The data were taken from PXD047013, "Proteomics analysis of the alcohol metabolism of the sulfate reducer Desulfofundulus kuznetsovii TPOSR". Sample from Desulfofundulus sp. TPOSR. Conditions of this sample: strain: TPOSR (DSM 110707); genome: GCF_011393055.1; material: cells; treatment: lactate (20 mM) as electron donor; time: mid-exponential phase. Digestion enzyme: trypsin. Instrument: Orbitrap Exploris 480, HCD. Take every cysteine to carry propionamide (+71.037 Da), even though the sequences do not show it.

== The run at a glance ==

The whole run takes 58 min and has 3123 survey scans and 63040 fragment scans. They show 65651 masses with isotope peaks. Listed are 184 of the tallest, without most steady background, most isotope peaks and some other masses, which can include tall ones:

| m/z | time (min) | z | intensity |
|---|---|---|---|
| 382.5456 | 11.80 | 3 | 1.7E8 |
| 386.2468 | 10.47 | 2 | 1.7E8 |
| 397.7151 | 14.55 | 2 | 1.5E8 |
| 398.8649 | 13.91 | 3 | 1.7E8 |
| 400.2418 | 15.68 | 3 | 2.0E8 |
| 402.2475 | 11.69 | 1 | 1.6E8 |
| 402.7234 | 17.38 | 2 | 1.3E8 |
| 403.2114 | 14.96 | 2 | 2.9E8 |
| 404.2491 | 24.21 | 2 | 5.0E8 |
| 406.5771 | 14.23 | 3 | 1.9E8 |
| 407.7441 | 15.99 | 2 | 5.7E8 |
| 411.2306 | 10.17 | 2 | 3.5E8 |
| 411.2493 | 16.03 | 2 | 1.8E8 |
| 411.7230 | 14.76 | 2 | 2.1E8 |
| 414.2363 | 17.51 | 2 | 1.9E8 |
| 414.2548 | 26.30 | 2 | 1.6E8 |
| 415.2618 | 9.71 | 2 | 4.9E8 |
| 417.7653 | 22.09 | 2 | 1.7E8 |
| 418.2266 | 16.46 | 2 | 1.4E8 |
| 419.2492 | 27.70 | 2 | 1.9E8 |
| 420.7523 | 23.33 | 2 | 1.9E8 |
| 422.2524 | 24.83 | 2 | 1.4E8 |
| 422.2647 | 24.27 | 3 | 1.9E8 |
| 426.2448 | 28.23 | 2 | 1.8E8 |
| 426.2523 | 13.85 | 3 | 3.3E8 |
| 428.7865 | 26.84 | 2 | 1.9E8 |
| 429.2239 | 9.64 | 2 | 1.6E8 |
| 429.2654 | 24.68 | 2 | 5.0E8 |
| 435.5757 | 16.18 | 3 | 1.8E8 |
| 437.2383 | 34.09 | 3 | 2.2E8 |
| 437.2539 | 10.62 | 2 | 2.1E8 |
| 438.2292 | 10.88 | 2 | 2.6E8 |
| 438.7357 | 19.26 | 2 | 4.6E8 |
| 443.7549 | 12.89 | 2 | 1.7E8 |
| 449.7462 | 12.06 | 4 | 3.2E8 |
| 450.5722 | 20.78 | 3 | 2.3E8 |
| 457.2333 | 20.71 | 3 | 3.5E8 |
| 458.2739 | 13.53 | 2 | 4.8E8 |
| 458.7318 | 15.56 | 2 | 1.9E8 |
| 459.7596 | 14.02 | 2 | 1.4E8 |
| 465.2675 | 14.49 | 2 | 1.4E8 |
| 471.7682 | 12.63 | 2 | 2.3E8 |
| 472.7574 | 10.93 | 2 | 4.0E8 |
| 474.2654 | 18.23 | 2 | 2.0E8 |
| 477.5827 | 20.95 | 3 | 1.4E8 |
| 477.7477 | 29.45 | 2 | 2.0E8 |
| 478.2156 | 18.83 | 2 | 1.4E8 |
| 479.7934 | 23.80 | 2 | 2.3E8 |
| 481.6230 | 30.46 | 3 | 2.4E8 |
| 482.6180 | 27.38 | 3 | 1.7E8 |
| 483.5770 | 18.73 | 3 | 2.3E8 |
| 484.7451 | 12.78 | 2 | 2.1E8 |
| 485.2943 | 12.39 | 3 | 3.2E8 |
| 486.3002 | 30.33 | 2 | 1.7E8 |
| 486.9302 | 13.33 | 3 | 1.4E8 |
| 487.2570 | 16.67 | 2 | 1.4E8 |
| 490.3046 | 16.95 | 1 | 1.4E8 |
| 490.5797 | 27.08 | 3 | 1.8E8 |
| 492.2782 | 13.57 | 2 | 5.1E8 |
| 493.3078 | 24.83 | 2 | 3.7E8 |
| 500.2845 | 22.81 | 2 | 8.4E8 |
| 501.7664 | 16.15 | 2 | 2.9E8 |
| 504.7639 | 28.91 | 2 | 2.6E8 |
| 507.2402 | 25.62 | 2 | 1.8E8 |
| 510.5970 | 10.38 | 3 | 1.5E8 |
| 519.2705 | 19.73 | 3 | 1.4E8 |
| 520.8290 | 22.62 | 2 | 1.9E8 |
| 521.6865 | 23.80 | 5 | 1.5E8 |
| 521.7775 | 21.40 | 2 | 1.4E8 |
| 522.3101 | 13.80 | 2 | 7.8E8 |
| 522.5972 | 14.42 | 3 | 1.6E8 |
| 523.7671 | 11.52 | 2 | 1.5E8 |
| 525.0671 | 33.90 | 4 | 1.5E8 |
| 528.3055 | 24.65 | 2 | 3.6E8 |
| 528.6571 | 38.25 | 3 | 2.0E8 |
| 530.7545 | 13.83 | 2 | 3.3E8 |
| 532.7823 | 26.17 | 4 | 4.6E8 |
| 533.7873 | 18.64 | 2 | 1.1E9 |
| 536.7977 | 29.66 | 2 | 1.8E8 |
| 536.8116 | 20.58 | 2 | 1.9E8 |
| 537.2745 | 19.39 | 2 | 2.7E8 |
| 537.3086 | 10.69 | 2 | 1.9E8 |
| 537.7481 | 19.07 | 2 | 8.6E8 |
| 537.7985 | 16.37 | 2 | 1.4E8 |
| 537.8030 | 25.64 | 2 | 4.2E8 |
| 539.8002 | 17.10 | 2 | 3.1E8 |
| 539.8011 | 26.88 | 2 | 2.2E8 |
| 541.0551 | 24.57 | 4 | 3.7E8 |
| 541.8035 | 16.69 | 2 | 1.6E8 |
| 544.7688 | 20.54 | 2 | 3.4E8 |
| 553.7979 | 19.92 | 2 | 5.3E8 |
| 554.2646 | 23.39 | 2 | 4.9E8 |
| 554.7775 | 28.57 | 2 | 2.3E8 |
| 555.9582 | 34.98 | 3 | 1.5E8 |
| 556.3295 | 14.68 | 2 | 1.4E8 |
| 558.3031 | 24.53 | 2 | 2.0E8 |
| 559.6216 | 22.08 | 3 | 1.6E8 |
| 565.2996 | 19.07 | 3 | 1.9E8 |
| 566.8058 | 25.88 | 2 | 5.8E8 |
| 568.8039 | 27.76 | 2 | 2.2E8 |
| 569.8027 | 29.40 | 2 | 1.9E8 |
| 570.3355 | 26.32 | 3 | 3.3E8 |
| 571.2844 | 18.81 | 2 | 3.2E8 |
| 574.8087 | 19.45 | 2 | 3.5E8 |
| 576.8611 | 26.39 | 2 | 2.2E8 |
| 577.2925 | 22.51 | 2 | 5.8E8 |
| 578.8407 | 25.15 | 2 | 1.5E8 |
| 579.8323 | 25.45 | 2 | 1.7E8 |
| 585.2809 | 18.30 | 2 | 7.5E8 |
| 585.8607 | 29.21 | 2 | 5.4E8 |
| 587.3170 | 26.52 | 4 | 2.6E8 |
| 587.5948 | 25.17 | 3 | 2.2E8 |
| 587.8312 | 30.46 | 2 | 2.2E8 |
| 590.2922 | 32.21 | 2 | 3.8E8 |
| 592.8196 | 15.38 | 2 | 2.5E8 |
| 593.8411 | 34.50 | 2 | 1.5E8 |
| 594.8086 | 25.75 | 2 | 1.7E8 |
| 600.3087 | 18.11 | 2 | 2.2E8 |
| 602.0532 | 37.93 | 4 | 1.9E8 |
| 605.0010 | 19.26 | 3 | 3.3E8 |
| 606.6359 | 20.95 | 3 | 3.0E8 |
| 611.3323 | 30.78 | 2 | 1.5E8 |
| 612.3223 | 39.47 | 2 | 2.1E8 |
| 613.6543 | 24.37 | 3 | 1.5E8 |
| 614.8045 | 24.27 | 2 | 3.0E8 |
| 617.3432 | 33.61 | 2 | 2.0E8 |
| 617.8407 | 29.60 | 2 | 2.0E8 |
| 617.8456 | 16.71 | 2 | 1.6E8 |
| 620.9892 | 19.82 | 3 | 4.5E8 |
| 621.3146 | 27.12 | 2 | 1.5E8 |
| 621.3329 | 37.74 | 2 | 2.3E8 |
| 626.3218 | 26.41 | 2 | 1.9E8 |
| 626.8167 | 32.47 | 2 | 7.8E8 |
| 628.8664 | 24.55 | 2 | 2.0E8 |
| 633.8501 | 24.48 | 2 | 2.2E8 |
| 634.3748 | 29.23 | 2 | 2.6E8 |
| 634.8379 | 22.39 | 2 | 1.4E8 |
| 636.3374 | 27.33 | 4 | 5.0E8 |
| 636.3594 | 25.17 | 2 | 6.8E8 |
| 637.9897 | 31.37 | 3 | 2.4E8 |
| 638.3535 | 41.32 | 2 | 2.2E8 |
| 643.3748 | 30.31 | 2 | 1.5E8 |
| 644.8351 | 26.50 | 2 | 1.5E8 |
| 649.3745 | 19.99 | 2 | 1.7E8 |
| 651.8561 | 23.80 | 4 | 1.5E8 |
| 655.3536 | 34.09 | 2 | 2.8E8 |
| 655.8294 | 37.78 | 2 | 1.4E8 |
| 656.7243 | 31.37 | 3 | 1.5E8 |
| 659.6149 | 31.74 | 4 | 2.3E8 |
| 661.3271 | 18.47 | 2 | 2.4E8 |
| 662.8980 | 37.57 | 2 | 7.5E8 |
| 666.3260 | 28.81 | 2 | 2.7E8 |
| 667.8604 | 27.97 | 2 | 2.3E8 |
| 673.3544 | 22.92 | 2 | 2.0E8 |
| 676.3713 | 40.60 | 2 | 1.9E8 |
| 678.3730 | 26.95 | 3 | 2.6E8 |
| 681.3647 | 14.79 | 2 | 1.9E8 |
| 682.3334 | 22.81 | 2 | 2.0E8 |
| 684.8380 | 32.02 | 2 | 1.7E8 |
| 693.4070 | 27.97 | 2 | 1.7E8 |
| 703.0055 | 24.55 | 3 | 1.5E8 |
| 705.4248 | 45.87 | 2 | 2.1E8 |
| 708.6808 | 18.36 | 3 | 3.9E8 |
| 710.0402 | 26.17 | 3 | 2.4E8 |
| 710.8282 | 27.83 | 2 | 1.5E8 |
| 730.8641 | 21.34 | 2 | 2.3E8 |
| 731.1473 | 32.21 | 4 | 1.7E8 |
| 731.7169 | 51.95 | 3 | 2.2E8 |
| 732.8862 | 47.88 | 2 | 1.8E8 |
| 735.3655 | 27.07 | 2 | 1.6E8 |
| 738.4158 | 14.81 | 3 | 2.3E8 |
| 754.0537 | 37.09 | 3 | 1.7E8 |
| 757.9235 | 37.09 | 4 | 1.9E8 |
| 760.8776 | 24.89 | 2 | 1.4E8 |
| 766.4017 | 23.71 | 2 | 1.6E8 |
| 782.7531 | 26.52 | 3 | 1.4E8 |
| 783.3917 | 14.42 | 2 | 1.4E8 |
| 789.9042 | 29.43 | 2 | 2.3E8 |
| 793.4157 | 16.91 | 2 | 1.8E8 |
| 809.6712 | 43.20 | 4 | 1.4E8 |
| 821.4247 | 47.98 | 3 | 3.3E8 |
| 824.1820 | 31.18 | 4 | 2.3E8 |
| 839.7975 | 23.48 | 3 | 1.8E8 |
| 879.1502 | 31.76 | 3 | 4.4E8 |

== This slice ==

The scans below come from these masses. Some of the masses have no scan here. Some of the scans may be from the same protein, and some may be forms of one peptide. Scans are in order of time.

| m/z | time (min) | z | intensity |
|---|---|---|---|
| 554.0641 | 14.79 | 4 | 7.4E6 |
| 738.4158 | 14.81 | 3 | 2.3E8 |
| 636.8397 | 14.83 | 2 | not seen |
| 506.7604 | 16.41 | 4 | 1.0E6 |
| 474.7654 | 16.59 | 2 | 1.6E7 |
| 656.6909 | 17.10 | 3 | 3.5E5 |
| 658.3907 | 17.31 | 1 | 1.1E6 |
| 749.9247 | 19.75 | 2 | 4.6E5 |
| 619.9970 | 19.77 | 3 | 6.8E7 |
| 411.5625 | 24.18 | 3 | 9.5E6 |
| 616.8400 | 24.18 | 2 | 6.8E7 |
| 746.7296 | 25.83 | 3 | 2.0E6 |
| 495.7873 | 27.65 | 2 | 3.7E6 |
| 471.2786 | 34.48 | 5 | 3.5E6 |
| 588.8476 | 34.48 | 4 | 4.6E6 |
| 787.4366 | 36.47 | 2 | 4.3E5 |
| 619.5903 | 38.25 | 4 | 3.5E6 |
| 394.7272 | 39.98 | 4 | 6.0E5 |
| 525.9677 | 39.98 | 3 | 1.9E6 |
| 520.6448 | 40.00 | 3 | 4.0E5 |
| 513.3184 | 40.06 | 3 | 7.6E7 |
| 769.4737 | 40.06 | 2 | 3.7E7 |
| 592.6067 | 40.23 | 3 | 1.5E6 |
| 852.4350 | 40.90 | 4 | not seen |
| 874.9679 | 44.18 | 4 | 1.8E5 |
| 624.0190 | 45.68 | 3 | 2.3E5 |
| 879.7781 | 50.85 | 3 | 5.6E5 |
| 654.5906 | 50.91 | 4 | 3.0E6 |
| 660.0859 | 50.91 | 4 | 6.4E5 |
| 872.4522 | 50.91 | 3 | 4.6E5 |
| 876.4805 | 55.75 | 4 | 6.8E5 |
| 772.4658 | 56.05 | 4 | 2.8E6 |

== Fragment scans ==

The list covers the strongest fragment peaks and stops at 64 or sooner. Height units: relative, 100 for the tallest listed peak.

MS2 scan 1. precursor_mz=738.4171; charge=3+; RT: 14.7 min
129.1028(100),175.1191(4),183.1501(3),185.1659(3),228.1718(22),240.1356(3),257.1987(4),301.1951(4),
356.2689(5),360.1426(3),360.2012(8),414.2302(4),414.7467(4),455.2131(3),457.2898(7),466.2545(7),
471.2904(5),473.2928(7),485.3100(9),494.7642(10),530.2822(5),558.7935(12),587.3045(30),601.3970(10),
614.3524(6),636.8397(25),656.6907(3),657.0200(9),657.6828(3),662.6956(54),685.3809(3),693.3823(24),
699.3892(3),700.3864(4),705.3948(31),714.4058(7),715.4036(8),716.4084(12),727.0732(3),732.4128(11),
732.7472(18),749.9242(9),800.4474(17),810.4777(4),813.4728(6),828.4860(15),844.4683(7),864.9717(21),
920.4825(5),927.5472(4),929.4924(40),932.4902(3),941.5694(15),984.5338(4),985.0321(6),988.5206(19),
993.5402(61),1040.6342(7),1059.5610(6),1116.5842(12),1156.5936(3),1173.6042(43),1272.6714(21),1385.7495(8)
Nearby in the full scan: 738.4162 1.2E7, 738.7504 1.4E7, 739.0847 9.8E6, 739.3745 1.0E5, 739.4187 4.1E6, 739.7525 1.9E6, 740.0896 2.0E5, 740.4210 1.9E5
Best hit: VKKEETIIVGGAGSQDKINAR
P(correct): 0.99
Next best: nothing close
Explained peaks: y1 175.1191 | b2 228.1718 | internal KK 257.1987 | y5^2 301.1951 | b3 356.2689 | internal EET 360.1426 | y3 360.2012 | b7^2 414.7467 | y8^2 466.2545 | b8^2 471.2904 | b4 485.3100 | y9^2 494.7642 | y10^2 530.2822 | y11^2 558.7935 | y12^2 587.3045 | b5 614.3524 | y13^2 636.8397 | y19^3 662.6956 | y14^2 693.3823 | y20^3 705.3948 | b6 715.4036 | y6 716.4084 | p-18^3 732.4128 | p-17^3 732.7472 | y15^2 749.9242 | y16^2 800.4474 | b7-18 810.4777 | b7 828.4860 | y7 844.4683 | y17^2 864.9717 | y18-18^2 920.4825 | y18^2 929.4924 | b8 941.5694 | y19-17^2 985.0321 | y9 988.5206 | y19^2 993.5402 | b9 1040.6342 | y10 1059.5610 | y11 1116.5842 | y12 1173.6042 | y13 1272.6714 | y14 1385.7495

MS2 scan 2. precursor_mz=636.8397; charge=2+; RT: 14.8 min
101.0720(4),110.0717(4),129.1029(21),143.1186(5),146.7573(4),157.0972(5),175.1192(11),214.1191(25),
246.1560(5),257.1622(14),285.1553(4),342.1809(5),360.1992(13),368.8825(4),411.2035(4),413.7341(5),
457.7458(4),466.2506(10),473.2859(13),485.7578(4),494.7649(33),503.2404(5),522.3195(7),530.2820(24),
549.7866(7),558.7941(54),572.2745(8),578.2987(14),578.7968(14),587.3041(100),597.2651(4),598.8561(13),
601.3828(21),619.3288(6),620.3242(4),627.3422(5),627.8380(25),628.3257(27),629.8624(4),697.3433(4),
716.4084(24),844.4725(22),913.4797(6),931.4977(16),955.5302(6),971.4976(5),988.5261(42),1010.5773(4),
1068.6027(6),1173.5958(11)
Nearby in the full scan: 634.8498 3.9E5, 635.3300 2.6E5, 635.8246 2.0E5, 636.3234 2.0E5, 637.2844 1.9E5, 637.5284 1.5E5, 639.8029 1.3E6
Relative to scan 1, the neutral mass is about 940.56 Da lighter. The peaks in common include scan 1's y7, y8^2, y9, y9^2, y10^2, y11^2, y12 and y12^2.
Best hit: VGGAGSQDKINAR
P(correct): 0.99
Next best: nothing close
Explained peaks: imm(Q) 101.0720 | a2 129.1029 | b2 157.0972 | y1 175.1192 | b3 214.1191 | y2 246.1560 | a4 257.1622 | b4 285.1553 | b5 342.1809 | y3 360.1992 | b6-18 411.2035 | y7-18^2 413.7341 | y8-17^2 457.7458 | y8^2 466.2506 | y4 473.2859 | y9-18^2 485.7578 | y9^2 494.7649 | y10^2 530.2820 | b12^2 549.7866 | y11^2 558.7941 | y12-18^2 578.2987 | y12-17^2 578.7968 | y12^2 587.3041 | y5 601.3828 | p-18^2 627.8380 | p-17^2 628.3257 | y6 716.4084 | y7 844.4725 | b10 913.4797 | y8 931.4977 | y9-17 971.4976 | y9 988.5261 | y12 1173.5958

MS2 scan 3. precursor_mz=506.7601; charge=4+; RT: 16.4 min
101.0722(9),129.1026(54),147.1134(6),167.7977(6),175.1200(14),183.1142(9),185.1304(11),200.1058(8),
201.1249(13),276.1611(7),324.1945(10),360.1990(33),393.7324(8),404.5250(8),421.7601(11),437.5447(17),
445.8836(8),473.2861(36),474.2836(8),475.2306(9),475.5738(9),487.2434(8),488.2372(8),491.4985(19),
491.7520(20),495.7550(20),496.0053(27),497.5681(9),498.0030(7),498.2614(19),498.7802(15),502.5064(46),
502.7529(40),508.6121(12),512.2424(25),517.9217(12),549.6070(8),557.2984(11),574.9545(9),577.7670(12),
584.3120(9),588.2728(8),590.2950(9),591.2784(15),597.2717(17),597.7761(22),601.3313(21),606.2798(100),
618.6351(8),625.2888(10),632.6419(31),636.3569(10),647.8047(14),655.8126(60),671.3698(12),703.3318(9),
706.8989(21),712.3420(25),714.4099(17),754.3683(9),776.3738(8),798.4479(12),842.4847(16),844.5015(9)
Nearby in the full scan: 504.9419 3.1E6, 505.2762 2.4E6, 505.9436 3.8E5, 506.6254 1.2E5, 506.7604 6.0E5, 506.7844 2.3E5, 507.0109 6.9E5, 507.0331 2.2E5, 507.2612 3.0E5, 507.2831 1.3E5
Against scan 2, this peptide measures about 751.35 Da heavier. The peaks in common include scan 2's y1, y3 and y4.
Best hit: KEETIIVGGAGSQDKINAR, carrying a calcium ion in place of two protons (+37.947 Da) at an undetermined site
P(correct): 0.90
Next best: nothing close
Explained peaks: imm(Q) 101.0722 | y1 175.1200 | y3 360.1990 | y12^3 404.5250 | y13^3 437.5447 | y4 473.2861 | b4 488.2372 | p-17^4 502.5064 | p-17^4 13C 502.7529 | b15^3 517.9217 | y11^2 577.7670 | y12-18^2 597.2717 | y12-18^2 13C 597.7761 | y12^2 606.2798 | y18^3 632.6419 | y13^2 655.8126 | b6 714.4099 | b15^2 776.3738

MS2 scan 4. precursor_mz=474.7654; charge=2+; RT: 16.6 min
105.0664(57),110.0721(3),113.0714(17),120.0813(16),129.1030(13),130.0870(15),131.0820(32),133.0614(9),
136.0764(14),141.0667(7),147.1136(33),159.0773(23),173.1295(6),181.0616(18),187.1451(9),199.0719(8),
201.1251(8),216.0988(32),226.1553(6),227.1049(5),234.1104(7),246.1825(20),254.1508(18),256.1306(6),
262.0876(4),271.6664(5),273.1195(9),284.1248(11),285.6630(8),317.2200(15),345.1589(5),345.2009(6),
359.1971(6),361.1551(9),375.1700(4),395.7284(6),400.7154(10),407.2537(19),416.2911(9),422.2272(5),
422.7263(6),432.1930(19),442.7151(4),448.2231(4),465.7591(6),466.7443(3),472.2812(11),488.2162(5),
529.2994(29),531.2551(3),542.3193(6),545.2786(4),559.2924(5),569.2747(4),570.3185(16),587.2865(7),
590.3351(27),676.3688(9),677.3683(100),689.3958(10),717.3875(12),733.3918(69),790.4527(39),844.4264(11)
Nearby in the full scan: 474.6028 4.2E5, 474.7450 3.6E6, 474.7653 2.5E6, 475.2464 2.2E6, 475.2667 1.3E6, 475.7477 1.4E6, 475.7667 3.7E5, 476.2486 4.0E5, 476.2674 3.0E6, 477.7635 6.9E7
Best hit: GTLSCVAVK
P(correct): 0.99
Next best: nothing close
Explained peaks: y1-18 129.1030 | y1-17 130.0870 | a2 131.0820 | b2-18 141.0667 | y1 147.1136 | b2 159.0773 | y2 246.1825 | b3-18 254.1508 | y3 317.2200 | internal CVA 345.1589 | b4 359.1971 | internal SCV 361.1551 | internal LSC 375.1700 | y7^2 395.7284 | y4 416.2911 | internal SCVA 432.1930 | p-18^2 465.7591 | y5 590.3351 | y6 677.3683 | y7 790.4527
Looks chimeric with: SQGFGPEVK, charge 2, m/z 474.75; its peaks: b2 216.0988 | b3 273.1195 | y4 472.2812 | y5 529.2994 | y6 676.3688 | y7 733.3918

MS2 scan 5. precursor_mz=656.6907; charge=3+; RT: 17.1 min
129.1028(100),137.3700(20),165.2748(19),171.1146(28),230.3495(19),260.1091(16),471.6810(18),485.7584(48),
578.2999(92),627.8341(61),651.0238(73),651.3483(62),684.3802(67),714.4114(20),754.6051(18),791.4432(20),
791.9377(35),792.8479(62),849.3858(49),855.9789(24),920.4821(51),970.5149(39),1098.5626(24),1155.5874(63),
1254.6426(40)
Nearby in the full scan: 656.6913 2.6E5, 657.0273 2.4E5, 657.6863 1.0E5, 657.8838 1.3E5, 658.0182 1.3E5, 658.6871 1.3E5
Best hit: KEETIIVGGAGSQD[-18.0106]KINAR
P(correct): 0.20
Next best: KEETIIVGGAGS[-18.0106]QDKINAR 0.20
Same sequence; the site is what is uncertain.
Explained peaks for the leading candidate: y9^2 485.7584 | y12^2 578.2999 | y13^2 627.8341 | p-17^3 651.0238 | y14^2 684.3802 | b6 714.4114 | y16^2 791.4432 | y16^2 13C 791.9377 | y18^2 920.4821 | y9 970.5149 | y11 1098.5626 | y12 1155.5874 | y13 1254.6426

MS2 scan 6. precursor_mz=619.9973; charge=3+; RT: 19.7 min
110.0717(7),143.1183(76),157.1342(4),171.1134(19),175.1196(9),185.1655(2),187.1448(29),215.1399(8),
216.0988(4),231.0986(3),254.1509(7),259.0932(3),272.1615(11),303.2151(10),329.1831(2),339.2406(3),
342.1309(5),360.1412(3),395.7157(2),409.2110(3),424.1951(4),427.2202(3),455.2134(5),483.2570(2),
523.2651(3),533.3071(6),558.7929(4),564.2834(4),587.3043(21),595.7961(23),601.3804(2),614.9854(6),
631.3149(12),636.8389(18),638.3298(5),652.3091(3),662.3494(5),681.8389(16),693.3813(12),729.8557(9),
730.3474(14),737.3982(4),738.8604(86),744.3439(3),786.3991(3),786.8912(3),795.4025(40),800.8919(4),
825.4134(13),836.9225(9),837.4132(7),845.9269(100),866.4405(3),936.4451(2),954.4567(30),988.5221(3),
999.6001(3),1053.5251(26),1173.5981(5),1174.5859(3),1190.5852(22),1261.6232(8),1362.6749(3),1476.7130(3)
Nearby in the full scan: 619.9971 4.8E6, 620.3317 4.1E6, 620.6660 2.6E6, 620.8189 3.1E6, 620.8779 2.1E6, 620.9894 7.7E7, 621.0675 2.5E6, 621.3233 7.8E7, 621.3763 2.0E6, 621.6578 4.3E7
Relative to scan 1, the neutral mass is about 355.26 Da lighter. Shared peaks include that scan's y1, y9, y11^2, y12, y12^2, y13^2 and y14^2. Moved by the same mass: that scan's b5 to 259.0932 (b2 here), b6 to 360.1412 (b3 here).
Best hit: EETIIVGGAGSQDKINAR
P(correct): 0.90
Next best: nothing close
Explained peaks: y1 175.1196 | a2 231.0986 | b2 259.0932 | b3-18 342.1309 | b3 360.1412 | b4-18 455.2134 | y11^2 558.7929 | y12^2 587.3043 | y5 601.3804 | y13^2 636.8389 | y14^2 693.3813 | y9 988.5221 | y12 1173.5981
Looks chimeric with: GITINTAHVEYETEKR, charge 3, m/z 620.99; its peaks: b2 171.1134 | b3 272.1615 | y2 303.2151 | y4 533.3071 | y5 662.3494 | y6 825.4134 | y7 954.4567 | y8 1053.5251 | y9 1190.5852 | y10 1261.6232 | y11 1362.6749 | y12 1476.7130

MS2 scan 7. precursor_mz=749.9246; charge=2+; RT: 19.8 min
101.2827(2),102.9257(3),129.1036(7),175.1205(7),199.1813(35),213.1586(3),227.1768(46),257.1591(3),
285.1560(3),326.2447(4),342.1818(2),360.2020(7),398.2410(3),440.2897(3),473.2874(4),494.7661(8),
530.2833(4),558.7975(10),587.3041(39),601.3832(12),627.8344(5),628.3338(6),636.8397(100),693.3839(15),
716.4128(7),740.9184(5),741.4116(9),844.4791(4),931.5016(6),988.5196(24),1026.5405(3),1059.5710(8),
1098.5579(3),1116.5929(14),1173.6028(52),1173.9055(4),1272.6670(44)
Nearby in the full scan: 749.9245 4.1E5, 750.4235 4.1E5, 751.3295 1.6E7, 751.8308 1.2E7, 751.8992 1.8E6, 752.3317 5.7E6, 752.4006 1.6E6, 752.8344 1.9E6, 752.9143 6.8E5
Relative to scan 2, this peptide measures about 226.17 Da heavier. Recurring here: scan 2's y7, y8, y9, y9^2, y10^2, y11^2, y12 and y12^2. Shifted by that mass: scan 2's b3 to 440.2897 (b5 here).
Best hit: IIVGGAGSQDKINAR
P(correct): 0.99
Next best: nothing close
Explained peaks: y1 175.1205 | a2 199.1813 | b2 227.1768 | internal VGGA 285.1560 | b3 326.2447 | y3 360.2020 | b5 440.2897 | y4 473.2874 | y9^2 494.7661 | y10^2 530.2833 | y11^2 558.7975 | y12^2 587.3041 | y5 601.3832 | y13-18^2 627.8344 | y13-17^2 628.3338 | y13^2 636.8397 | y14^2 693.3839 | y6 716.4128 | p-18^2 740.9184 | p-17^2 741.4116 | y7 844.4791 | y8 931.5016 | y9 988.5196 | y10 1059.5710 | y11-18 1098.5579 | y11 1116.5929 | y12 1173.6028 | y13 1272.6670

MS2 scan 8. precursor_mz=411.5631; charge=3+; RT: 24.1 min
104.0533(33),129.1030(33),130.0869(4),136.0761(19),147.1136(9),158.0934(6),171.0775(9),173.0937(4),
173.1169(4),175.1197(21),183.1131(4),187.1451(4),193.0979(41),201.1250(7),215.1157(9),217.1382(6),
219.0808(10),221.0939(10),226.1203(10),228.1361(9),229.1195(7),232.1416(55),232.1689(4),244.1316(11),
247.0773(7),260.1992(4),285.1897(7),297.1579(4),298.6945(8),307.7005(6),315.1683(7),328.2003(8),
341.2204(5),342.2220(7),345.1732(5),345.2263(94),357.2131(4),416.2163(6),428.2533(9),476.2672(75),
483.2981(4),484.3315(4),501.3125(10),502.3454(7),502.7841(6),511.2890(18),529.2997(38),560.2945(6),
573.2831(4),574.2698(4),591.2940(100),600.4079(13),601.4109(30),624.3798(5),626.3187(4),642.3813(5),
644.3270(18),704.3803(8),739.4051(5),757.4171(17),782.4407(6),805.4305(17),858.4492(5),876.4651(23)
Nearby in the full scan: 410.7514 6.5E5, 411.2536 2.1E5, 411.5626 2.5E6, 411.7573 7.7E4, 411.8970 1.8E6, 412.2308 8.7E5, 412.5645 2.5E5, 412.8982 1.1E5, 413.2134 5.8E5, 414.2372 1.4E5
Best hit: LDKATIDMLGR
P(correct): 0.99
Next best: nothing close
Explained peaks: imm(M) 104.0533 | y1-17 158.0934 | internal AT 173.0937 | y3^2 173.1169 | y1 175.1197 | a2 201.1250 | y2-17 215.1157 | internal DM-28 219.0808 | b2 229.1195 | y2 232.1416 | internal DK 244.1316 | internal DM 247.0773 | internal DKA 315.1683 | y3-17 328.2003 | y3 345.2263 | b3 357.2131 | internal DKAT 416.2163 | b4 428.2533 | y4 476.2672 | y9^2 502.7841 | b5-18 511.2890 | b5 529.2997 | y10^2 560.2945 | y5-18 573.2831 | y5-17 574.2698 | y5 591.2940 | b6-18 624.3798 | b6 642.3813 | y6 704.3803 | b7-18 739.4051 | b7 757.4171 | y7 805.4305 | y8-18 858.4492 | y8 876.4651

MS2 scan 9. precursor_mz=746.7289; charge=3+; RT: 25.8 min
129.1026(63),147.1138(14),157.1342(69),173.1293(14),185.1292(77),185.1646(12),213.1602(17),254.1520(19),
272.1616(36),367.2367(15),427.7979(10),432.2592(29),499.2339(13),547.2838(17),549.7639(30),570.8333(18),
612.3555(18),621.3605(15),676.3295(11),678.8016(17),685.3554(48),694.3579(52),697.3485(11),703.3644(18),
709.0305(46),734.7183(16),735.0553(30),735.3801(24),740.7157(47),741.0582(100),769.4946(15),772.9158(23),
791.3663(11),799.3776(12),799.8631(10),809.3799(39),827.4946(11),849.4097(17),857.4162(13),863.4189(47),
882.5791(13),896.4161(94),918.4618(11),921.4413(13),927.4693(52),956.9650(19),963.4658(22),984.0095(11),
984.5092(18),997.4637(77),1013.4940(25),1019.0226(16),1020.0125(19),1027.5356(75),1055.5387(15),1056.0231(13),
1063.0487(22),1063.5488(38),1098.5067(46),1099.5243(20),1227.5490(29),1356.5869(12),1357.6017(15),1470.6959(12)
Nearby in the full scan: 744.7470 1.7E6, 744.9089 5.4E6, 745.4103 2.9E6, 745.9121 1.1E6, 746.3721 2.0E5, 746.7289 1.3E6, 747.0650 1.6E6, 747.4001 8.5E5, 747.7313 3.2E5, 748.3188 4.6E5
Best hit: IASIKKQIEETTSDFDREK
P(correct): 0.99
Next best: nothing close
Explained peaks: y1-18 129.1026 | y1 147.1138 | a2 157.1342 | b2 185.1292 | b3-18 254.1520 | b3 272.1616 | b4-18 367.2367 | y3 432.2592 | y8^2 499.2339 | y4 547.2838 | y9^2 549.7639 | b10^2 570.8333 | b11-18^2 612.3555 | b11^2 621.3605 | y11^2 678.8016 | y17^3 685.3554 | y5 694.3579 | y18^3 709.0305 | p-18^3 740.7157 | p-17^3 741.0582 | b7 769.4946 | b14^2 772.9158 | y6-18 791.3663 | y13^2 799.3776 | y6 809.3799 | y14^2 863.4189 | b8 882.5791 | y7 896.4161 | y15-18^2 918.4618 | y15^2 927.4693 | y16^2 984.0095 | y16^2 13C 984.5092 | y8 997.4637 | y17-17^2 1019.0226 | y17^2 1027.5356 | y18^2 1063.0487 | y18^2 13C 1063.5488 | y9 1098.5067 | y10 1227.5490 | y11 1356.5869 | y11 13C 1357.6017

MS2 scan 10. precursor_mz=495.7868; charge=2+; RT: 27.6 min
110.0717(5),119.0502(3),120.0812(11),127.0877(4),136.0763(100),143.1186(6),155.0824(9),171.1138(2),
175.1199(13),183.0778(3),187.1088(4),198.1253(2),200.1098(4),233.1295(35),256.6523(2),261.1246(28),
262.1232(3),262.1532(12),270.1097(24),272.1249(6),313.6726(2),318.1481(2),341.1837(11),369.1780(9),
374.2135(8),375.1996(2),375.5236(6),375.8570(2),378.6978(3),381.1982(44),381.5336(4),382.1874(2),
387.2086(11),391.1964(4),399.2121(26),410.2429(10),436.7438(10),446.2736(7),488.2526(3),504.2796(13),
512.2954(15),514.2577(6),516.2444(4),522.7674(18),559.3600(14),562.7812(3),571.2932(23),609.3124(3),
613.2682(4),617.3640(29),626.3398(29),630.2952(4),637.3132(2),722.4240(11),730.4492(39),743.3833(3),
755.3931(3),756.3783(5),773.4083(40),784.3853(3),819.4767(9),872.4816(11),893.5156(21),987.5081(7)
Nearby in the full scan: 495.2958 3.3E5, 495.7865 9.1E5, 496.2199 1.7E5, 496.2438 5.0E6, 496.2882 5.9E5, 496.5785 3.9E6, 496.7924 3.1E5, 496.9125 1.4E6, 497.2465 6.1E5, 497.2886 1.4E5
Best hit: PYILITDR
P(correct): 0.99
Next best: nothing close
Explained peaks: imm(Y) 136.0763 | y1 175.1199 | a2 233.1295 | b2 261.1246 | b3 374.2135 | y3 391.1964 | y4 504.2796 | y5 617.3640 | y6 730.4492 | y7 893.5156

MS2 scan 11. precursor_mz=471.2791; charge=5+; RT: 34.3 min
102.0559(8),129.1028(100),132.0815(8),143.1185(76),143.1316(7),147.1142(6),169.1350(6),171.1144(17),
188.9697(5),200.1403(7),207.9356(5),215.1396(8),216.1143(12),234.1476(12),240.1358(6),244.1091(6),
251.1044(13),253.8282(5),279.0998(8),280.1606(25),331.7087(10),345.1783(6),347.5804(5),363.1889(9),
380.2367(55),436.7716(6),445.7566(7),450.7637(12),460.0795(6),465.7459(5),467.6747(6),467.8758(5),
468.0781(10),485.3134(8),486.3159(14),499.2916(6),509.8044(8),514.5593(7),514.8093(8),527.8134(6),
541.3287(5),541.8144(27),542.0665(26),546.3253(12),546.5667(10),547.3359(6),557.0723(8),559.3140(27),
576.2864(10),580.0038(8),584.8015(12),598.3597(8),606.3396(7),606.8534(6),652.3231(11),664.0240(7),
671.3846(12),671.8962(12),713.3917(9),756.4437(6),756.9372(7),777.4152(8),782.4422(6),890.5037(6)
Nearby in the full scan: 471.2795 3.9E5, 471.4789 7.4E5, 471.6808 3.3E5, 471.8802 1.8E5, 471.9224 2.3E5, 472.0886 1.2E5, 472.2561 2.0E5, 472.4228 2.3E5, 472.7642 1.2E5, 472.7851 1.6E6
Best hit: GIEKAVDKAVEAIKAAAKPVESK
P(correct): 0.99
Next best: nothing close
Explained peaks: imm(E) 102.0559 | y1-18 129.1028 | a2 143.1185 | y1 147.1142 | b2 171.1144 | y2 234.1476 | y5^2 280.1606 | y3-18 345.1783 | y3 363.1889 | y9^2 450.7637 | p-18^5 467.6747 | p-17^5 467.8758 | p-17^5 13C 468.0781 | b5 499.2916 | y10^2 514.8093 | y16^3 547.3359 | y5 559.3140 | b6 598.3597 | b12^2 606.3396 | b7 713.3917 | y15^2 756.4437

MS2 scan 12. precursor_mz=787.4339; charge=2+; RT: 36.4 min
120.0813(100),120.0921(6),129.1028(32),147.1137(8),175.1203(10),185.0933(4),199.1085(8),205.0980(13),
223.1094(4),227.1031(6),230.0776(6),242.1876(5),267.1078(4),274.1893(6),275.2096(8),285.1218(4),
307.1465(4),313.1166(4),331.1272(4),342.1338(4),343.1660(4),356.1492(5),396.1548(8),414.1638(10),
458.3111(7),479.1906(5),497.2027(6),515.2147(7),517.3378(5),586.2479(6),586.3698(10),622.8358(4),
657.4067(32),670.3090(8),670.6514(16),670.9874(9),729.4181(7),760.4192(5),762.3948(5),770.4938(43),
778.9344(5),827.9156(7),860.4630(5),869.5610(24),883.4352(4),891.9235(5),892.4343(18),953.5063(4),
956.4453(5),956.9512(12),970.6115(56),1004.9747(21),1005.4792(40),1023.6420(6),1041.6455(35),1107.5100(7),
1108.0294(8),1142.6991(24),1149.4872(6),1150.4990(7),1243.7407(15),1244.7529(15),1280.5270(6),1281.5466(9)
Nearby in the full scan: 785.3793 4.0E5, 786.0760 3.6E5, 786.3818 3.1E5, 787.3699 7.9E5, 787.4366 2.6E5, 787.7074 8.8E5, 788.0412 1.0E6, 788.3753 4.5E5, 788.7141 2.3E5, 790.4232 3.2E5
Best hit: GDGTTTATVLAQAIVR
P(correct): 0.99
Next best: nothing close
Explained peaks: y1 175.1203 | b3 230.0776 | y2 274.1893 | b4-18 313.1166 | b4 331.1272 | b5-18 414.1638 | y4 458.3111 | b6-18 515.2147 | b7-18 586.2479 | y5 586.3698 | y6 657.4067 | y7 770.4938 | y8 869.5610 | y9 970.6115 | y10-18 1023.6420 | y10 1041.6455 | y11 1142.6991 | y12 1243.7407 | y12 13C 1244.7529

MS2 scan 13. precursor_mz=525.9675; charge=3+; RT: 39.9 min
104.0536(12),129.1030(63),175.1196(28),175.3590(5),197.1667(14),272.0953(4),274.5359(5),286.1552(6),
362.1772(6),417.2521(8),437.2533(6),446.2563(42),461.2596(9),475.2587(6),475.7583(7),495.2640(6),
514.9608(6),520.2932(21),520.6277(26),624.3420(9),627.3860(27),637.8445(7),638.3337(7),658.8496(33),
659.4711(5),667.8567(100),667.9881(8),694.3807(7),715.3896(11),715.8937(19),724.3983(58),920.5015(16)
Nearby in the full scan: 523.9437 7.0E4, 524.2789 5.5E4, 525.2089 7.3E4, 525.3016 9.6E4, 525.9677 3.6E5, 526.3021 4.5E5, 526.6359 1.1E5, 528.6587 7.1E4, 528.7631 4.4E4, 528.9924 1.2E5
Best hit: KISAVADLLPILER plus a calcium ion in place of two protons (+37.947 Da), site not determined
P(correct): 0.90
Next best: nothing close
Explained peaks: y1 175.1196 | y2-18 286.1552 | b7^2 362.1772 | y3 417.2521 | b9^2 475.2587 | b9^2 13C 475.7583 | p-17^3 520.2932 | p-17^3 13C 520.6277 | y11^2 624.3420 | y5 627.3860 | y12-18^2 658.8496 | y12^2 667.8567 | y13-18^2 715.3896 | y13-17^2 715.8937 | y13^2 724.3983

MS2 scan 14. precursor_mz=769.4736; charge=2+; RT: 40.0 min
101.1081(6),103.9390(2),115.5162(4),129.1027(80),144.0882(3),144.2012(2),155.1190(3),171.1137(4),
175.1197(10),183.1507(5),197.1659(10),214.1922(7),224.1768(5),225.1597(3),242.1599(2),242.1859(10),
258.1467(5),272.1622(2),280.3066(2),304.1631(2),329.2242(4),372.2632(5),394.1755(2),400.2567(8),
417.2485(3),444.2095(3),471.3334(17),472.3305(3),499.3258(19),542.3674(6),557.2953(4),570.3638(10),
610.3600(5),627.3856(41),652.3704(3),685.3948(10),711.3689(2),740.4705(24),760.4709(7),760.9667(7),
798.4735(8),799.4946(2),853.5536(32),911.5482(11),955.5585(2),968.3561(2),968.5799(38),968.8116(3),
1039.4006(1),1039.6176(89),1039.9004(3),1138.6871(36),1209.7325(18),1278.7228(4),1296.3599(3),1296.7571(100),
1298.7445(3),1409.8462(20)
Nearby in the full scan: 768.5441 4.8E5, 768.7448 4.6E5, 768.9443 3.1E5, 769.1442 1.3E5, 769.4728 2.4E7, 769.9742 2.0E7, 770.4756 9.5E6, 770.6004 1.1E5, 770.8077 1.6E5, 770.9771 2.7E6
Relative to scan 13, this peptide measures about 37.95 Da lighter. Shared peaks include scan 13's y1, y3 and y5.
Best hit: KISAVADLLPILER
P(correct): 0.99
Next best: nothing close
Explained peaks: a1 101.1081 | internal AV 171.1137 | y1 175.1197 | a2 214.1922 | b2-18 224.1768 | b2-17 225.1597 | b2 242.1859 | internal SAV 258.1467 | internal ISA 272.1622 | y2 304.1631 | a4 372.2632 | b4 400.2567 | y3 417.2485 | a5 471.3334 | b5 499.3258 | a6 542.3674 | b6 570.3638 | y5-17 610.3600 | y5 627.3856 | b7 685.3948 | y6 740.4705 | p-18^2 760.4709 | p-17^2 760.9667 | b8 798.4735 | y7 853.5536 | y8 968.5799 | y9 1039.6176 | y10 1138.6871 | y11 1209.7325 | y12 1296.7571 | y13 1409.8462

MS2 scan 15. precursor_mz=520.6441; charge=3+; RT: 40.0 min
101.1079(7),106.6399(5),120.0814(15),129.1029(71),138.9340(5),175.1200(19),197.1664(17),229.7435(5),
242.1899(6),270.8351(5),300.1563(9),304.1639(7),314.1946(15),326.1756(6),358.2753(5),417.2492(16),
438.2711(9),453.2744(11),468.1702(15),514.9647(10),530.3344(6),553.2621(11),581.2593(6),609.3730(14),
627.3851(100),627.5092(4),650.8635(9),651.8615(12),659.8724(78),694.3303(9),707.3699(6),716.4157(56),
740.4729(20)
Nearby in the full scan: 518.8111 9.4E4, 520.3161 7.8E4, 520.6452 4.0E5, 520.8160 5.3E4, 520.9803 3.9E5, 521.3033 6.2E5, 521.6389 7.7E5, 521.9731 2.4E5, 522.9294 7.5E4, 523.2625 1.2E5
Relative to scan 14, the neutral mass is about 21.98 Da heavier. Shared peaks include that scan's b2, y1, y2, y3, y5 and y6. Moved by the same mass: scan 14's b7 to 707.3699.
Best hit: KISAVADLLPILER plus a sodium ion in place of a proton (+21.982 Da), site not determined
P(correct): 0.90
Next best: nothing close
Explained peaks: a1 101.1079 | y1 175.1200 | b2 242.1899 | y2 304.1639 | y5^2 314.1946 | y3 417.2492 | internal PILE 453.2744 | p-17^3 514.9647 | y4 530.3344 | y5-18 609.3730 | y5 627.3851 | y12-18^2 650.8635 | y12^2 659.8724 | b7 707.3699 | y13^2 716.4157 | y6 740.4729

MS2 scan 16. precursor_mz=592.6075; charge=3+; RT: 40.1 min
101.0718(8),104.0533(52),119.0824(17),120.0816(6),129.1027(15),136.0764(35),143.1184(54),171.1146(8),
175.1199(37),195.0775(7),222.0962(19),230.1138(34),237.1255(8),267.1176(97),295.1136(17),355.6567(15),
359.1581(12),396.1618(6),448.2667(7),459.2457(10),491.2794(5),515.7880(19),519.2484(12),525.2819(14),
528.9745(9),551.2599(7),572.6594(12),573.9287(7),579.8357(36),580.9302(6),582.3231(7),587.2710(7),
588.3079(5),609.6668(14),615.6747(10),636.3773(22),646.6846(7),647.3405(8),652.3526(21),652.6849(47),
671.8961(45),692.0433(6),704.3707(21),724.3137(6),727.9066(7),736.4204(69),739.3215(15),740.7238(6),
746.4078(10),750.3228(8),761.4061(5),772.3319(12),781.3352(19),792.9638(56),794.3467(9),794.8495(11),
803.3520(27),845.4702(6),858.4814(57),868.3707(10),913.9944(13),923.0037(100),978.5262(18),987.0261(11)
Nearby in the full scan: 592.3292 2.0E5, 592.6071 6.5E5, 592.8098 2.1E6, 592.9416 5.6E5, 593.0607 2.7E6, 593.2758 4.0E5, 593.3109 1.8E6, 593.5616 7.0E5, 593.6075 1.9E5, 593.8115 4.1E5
Best hit: GIGTTLEVVEGMNFDR with a calcium ion in place of two protons (+37.947 Da) (unlocalised)
P(correct): 0.40
Next best: nothing close
Explained peaks: imm(M) 104.0533 | imm(F) 120.0816 | a2 143.1184 | b2 171.1146 | y1 175.1199 | y4 551.2599 | y12^2 724.3137 | y6 739.3215 | y14-18^2 794.3467 | y14-18^2 13C 794.8495 | y14^2 803.3520 | y7 868.3707

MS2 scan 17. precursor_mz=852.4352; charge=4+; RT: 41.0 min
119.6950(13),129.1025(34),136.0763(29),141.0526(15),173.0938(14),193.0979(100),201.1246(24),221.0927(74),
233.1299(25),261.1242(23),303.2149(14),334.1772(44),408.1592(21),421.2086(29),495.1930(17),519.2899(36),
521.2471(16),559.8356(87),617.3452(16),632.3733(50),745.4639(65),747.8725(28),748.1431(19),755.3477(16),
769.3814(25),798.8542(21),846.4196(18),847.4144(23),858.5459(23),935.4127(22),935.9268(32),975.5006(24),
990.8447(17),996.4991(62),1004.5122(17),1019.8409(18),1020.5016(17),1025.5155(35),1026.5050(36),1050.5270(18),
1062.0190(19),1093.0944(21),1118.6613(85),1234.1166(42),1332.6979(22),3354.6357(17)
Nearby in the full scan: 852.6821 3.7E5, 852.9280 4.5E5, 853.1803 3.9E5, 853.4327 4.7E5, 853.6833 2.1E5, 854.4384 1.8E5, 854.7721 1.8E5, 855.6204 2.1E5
Best hit: GYISPYMITDTEKMEAILN[+0.9840]DPYILITDRK picked at isotope +2
P(correct): 0.85
Next best: GYISPYMITDTEKMEAILNDPYILITDRK picked at isotope +3 0.05
The 1 Da shift has two readings: isotope or deamidation.
Explained peaks for the leading candidate: y1-18 129.1025 | imm(Y) 136.0763 | a2 193.0979 | internal IS 201.1246 | b2 221.0927 | internal PY-28 233.1299 | internal PY 261.1242 | y2 303.2149 | b3 334.1772 | b4 421.2086 | y4 519.2899 | y9^2 559.8356 | y10^2 617.3452 | y5 632.3733 | y6 745.4639 | y7 858.5459 | b18-17^2 1020.5016 | b9 1026.5050 | y9 1118.6613

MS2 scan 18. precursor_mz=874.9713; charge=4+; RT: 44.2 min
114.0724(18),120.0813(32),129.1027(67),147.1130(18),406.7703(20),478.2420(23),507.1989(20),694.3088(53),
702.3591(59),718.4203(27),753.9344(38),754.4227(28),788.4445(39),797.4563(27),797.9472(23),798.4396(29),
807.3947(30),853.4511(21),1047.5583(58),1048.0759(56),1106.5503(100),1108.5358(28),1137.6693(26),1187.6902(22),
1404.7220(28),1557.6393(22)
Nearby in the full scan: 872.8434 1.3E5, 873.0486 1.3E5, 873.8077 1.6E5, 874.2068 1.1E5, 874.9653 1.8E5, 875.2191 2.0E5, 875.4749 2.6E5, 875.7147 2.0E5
Best hit: AAAKPVESKAAIAQVASISANDPSIGELISEAMEK
P(correct): 0.90
Next best: nothing close
Explained peaks: y1-18 129.1027 | y1 147.1130 | y4 478.2420 | y6 694.3088 | y13^2 702.3591 | b15^2 718.4203 | b16^2 753.9344 | b8 754.4227 | b17-18^2 788.4445 | b17^2 797.4563 | y7 807.3947 | b22^2 1047.5583 | y10 1106.5503 | b12 1137.6693

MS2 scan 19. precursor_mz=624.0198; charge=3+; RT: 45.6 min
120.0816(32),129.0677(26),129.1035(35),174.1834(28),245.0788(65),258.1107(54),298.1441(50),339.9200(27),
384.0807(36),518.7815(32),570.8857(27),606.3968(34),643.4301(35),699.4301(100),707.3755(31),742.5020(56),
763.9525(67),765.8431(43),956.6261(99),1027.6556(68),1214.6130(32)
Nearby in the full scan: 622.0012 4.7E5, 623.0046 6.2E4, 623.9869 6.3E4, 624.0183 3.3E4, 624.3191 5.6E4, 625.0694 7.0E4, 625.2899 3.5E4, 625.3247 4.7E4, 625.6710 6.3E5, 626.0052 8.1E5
Best hit: EDVEGEALATLVLNKLR
P(correct): 0.99
Next best: nothing close
Explained peaks: b2 245.0788 | internal GEA 258.1107 | y10^2 570.8857 | y11^2 606.3968 | y5 643.4301 | y13^2 699.4301 | y6 742.5020 | y14^2 763.9525 | y8 956.6261 | y9 1027.6556

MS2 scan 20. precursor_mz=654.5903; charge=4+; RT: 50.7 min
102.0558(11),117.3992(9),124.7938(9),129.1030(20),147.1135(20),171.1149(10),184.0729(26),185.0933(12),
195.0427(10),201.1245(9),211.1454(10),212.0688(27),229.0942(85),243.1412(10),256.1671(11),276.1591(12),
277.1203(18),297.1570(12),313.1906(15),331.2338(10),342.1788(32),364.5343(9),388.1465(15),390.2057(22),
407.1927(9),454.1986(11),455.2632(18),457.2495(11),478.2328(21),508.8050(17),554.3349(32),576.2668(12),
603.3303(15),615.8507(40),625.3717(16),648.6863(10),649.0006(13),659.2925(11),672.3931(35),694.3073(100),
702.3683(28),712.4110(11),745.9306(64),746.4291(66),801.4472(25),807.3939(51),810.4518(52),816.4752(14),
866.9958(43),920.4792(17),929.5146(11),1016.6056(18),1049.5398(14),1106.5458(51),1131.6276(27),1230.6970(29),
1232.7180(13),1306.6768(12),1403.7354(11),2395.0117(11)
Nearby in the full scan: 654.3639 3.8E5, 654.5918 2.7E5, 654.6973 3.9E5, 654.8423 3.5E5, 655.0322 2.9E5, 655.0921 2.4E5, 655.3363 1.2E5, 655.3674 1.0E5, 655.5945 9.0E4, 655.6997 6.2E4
Relative to scan 18, the neutral mass is about 881.52 Da lighter. The peaks in common include scan 18's y1, y4, y6, y7, y10 and y13^2.
Best hit: AAIAQVASISANDPSIGELISEAMEK
P(correct): 0.99
Next best: nothing close
Explained peaks: imm(E) 102.0558 | y1-18 129.1030 | y1 147.1135 | b3 256.1671 | y2 276.1591 | internal IAQ 313.1906 | internal SAND 388.1465 | y3 407.1927 | b5 455.2632 | y4 478.2328 | b6 554.3349 | b7 625.3717 | y6 694.3073 | y13^2 702.3683 | b8 712.4110 | y7 807.3939 | y8 920.4792 | y9 1049.5398 | y10 1106.5458 | y12 1306.6768 | y13 1403.7354
Looks chimeric with: NNIEFIVDSLEKVEALK, charge 3, m/z 654.36; its peaks: b2 229.0942 | y3 331.2338 | b3 342.1788 | y9 1016.6056 | y10 1131.6276 | y11 1230.6970

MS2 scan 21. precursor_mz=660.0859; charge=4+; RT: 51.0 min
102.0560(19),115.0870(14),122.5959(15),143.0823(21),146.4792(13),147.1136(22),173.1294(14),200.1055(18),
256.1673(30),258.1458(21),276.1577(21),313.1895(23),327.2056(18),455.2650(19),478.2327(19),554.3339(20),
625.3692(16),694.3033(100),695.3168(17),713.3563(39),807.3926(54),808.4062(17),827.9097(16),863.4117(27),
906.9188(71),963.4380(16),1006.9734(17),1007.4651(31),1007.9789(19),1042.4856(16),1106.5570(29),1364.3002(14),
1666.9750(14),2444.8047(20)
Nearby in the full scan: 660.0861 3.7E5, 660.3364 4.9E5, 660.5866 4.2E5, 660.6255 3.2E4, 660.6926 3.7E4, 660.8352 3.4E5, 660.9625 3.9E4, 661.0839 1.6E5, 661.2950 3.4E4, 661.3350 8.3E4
Relative to scan 20, the neutral mass is about 21.98 Da heavier. The peaks in common include scan 20's b5, b6, b7, y1, y2, y4, y6 and y7. Moved by the same mass, divided by the ion's charge: that scan's y13^2 to 713.3563.
Best hit: AAIAQVASISANDPSIGELISEAMEK, carrying a sodium ion in place of a proton (+21.982 Da) at an undetermined site
P(correct): 0.90
Next best: nothing close
Explained peaks: imm(E) 102.0560 | a2 115.0870 | b2 143.0823 | y1 147.1136 | internal AQ 200.1055 | b3 256.1673 | y2-18 258.1458 | y2 276.1577 | internal IAQ 313.1895 | b4 327.2056 | b5 455.2650 | y4 478.2327 | b6 554.3339 | b7 625.3692 | y6 694.3033 | y13^2 713.3563 | y7 807.3926 | y16^2 863.4117 | y17^2 906.9188 | y19^2 1006.9734 | y20^2 1042.4856

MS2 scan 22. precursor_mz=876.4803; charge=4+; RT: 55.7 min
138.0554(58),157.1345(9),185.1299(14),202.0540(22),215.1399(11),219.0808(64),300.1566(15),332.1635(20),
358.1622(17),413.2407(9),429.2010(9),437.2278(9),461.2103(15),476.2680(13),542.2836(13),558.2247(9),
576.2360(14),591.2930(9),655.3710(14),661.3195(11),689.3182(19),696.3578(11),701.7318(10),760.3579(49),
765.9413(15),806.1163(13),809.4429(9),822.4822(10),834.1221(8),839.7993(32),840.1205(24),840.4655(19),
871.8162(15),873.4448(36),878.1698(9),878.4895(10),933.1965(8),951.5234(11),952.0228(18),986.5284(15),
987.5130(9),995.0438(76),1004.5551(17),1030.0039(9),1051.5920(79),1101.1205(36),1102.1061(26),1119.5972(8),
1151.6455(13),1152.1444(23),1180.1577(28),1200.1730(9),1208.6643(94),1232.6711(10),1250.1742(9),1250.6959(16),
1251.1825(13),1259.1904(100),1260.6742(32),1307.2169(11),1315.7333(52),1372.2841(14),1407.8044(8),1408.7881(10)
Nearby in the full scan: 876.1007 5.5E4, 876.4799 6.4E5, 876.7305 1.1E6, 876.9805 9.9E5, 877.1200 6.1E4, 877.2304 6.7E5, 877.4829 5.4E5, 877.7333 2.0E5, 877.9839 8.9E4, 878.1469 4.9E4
Best hit: AM[+15.9949]LEDIAILTGGTVISEELGLKLDKATIDMLGR
P(correct): 0.99
Next best: nothing close
Explained peaks: internal IA-28 157.1345 | internal IA 185.1299 | internal LT 215.1399 | b2 219.0808 | internal DIA 300.1566 | b3 332.1635 | internal LED 358.1622 | internal DIAI 413.2407 | internal EDIA 429.2010 | b4 461.2103 | y4 476.2680 | b5-18 558.2247 | b5 576.2360 | y5 591.2930 | b6 689.3182 | b7-64 696.3578 | b7 760.3579 | y14^2 765.9413 | y23^3 806.1163 | b8-64 809.4429 | y15^2 822.4822 | y24^3 839.7993 | b8 873.4448 | y16-17^2 878.4895 | y17^2 951.5234 | y17^2 13C 952.0228 | b9 986.5284 | y18^2 995.0438 | y9 1004.5551 | y19^2 1051.5920 | y20^2 1101.1205 | y10 1119.5972 | y21^2 1151.6455 | y21^2 13C 1152.1444 | y22^2 1180.1577 | y23^2 1208.6643 | y11 1232.6711 | b24^2 1250.1742 | y24^2 1259.1904 | y25-17^2 1307.2169 | y25^2 1315.7333 | y26^2 1372.2841 | y27^2 1407.8044

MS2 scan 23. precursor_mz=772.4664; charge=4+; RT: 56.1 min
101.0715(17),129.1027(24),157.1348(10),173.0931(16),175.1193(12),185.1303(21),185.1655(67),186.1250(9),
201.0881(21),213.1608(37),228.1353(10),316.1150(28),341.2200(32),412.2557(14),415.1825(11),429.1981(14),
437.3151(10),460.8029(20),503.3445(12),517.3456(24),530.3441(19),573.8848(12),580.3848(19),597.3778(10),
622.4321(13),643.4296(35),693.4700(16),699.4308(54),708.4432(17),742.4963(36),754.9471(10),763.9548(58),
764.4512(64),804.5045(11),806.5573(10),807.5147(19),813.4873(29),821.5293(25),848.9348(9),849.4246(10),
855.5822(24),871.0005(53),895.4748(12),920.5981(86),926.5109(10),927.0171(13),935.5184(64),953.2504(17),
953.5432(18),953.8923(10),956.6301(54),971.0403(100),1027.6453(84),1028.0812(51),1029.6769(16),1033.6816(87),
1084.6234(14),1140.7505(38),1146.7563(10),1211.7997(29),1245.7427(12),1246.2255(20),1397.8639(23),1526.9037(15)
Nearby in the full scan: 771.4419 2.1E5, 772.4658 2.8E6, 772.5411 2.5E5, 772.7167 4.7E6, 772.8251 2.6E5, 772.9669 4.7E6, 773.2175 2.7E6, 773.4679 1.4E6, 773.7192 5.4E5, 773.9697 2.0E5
Against scan 19, the neutral mass is about 1216.80 Da heavier. Shared peaks include scan 19's y5, y6, y8, y13^2 and y14^2.
Best hit: IVQAGKPLLIIAEDVEGEALATLVLNKLR
P(correct): 0.99
Next best: nothing close
Explained peaks: imm(Q) 101.0715 | internal IA-28 157.1348 | internal AT 173.0931 | y1 175.1193 | internal IA 185.1303 | a2 185.1655 | internal GK 186.1250 | internal AE 201.0881 | b2 213.1608 | internal VQ 228.1353 | internal AED 316.1150 | b3 341.2200 | b4 412.2557 | internal AEDV 415.1825 | internal IAED 429.1981 | internal PLLI 437.3151 | b9^2 460.8029 | b10^2 517.3456 | y4 530.3441 | b11^2 573.8848 | b6 597.3778 | y5 643.4296 | y13^2 699.4308 | y6 742.4963 | y14-18^2 754.9471 | y14^2 763.9548 | y14^2 13C 764.4512 | b8 807.5147 | y15^2 813.4873 | y7 855.5822 | y16^2 871.0005 | b9 920.5981 | y17-18^2 926.5109 | y17-17^2 927.0171 | y17^2 935.5184 | y8 956.6301 | y18^2 971.0403 | b10 1033.6816 | y10 1140.7505 | b11 1146.7563 | y11 1211.7997 | y23^2 1245.7427 | y13 1397.8639 | y14 1526.9037

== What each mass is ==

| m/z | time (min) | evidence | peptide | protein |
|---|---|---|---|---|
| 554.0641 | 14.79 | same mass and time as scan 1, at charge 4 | VKKEETIIVGGAGSQDKINAR | groEL |
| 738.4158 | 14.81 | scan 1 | VKKEETIIVGGAGSQDKINAR | groEL |
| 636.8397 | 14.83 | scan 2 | VGGAGSQDKINAR | groEL |
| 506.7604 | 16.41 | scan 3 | KEETIIVGGAGSQDKINAR with a calcium ion in place of two protons (+37.947 Da) (unlocalised) | groEL |
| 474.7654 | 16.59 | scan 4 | GTLSCVAVK | groEL |
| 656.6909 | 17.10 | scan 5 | KEETIIVGGAGSQD[-18.0106]KINAR (only a guess) | groEL, if the peptide is right |
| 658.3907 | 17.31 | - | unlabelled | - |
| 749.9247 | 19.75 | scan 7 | IIVGGAGSQDKINAR | groEL |
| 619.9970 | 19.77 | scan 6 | EETIIVGGAGSQDKINAR | groEL |
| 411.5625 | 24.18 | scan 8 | LDKATIDMLGR | groEL |
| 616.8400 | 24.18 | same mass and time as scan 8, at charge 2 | LDKATIDMLGR | groEL |
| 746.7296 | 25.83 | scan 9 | IASIKKQIEETTSDFDREK | groEL |
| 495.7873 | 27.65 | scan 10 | PYILITDR | groEL |
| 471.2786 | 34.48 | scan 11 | GIEKAVDKAVEAIKAAAKPVESK | groEL |
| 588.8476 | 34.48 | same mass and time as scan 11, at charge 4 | GIEKAVDKAVEAIKAAAKPVESK | groEL |
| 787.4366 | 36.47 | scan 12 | GDGTTTATVLAQAIVR | groEL |
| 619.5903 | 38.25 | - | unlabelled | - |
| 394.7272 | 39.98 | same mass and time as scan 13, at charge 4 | KISAVADLLPILER with a calcium ion in place of two protons (+37.947 Da); the site is not settled | groEL |
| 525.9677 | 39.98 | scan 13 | KISAVADLLPILER and a calcium ion in place of two protons (+37.947 Da), position not fixed by the fragments | groEL |
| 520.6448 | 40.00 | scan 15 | KISAVADLLPILER with a sodium ion in place of a proton (+21.982 Da) (unlocalised) | groEL |
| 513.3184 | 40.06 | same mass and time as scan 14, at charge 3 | KISAVADLLPILER | groEL |
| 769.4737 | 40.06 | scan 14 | KISAVADLLPILER | groEL |
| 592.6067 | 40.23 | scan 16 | GIGTTLEVVEGMNFDR with a calcium ion in place of two protons (+37.947 Da); the site is not settled (only a guess) | groEL, if the peptide is right |
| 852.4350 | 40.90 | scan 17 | GYISPYMITDTEKMEAILN[+0.9840]DPYILITDRK picked at isotope +2 | groEL |
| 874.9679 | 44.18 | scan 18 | AAAKPVESKAAIAQVASISANDPSIGELISEAMEK | groEL |
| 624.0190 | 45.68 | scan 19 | EDVEGEALATLVLNKLR | groEL |
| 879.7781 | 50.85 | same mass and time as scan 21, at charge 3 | AAIAQVASISANDPSIGELISEAMEK, carrying a sodium ion in place of a proton (+21.982 Da) at an undetermined site | groEL |
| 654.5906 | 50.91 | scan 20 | AAIAQVASISANDPSIGELISEAMEK | groEL |
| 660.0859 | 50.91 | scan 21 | AAIAQVASISANDPSIGELISEAMEK with a sodium ion in place of a proton (+21.982 Da); the site is not settled | groEL |
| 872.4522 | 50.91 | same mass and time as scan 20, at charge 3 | AAIAQVASISANDPSIGELISEAMEK | groEL |
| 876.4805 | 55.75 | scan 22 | AM[+15.9949]LEDIAILTGGTVISEELGLKLDKATIDMLGR | groEL |
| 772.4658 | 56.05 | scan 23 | IVQAGKPLLIIAEDVEGEALATLVLNKLR | groEL |

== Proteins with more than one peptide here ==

- Scans 1, 2, 3, 4, 6, 7, 8, 9, 10, 11, 12, 13, 14, 15, 17, 18, 19, 20, 21, 22 and 23: 18 peptides of Chaperonin GroEL (groEL, A0A1M6E6S5, Desulfofundulus thermosubterraneus). These scans cover residues 86-101, 119-167, 197-276, 286-318 and 324-363 of its 539 residues. Scans 5 and 16 may belong here too.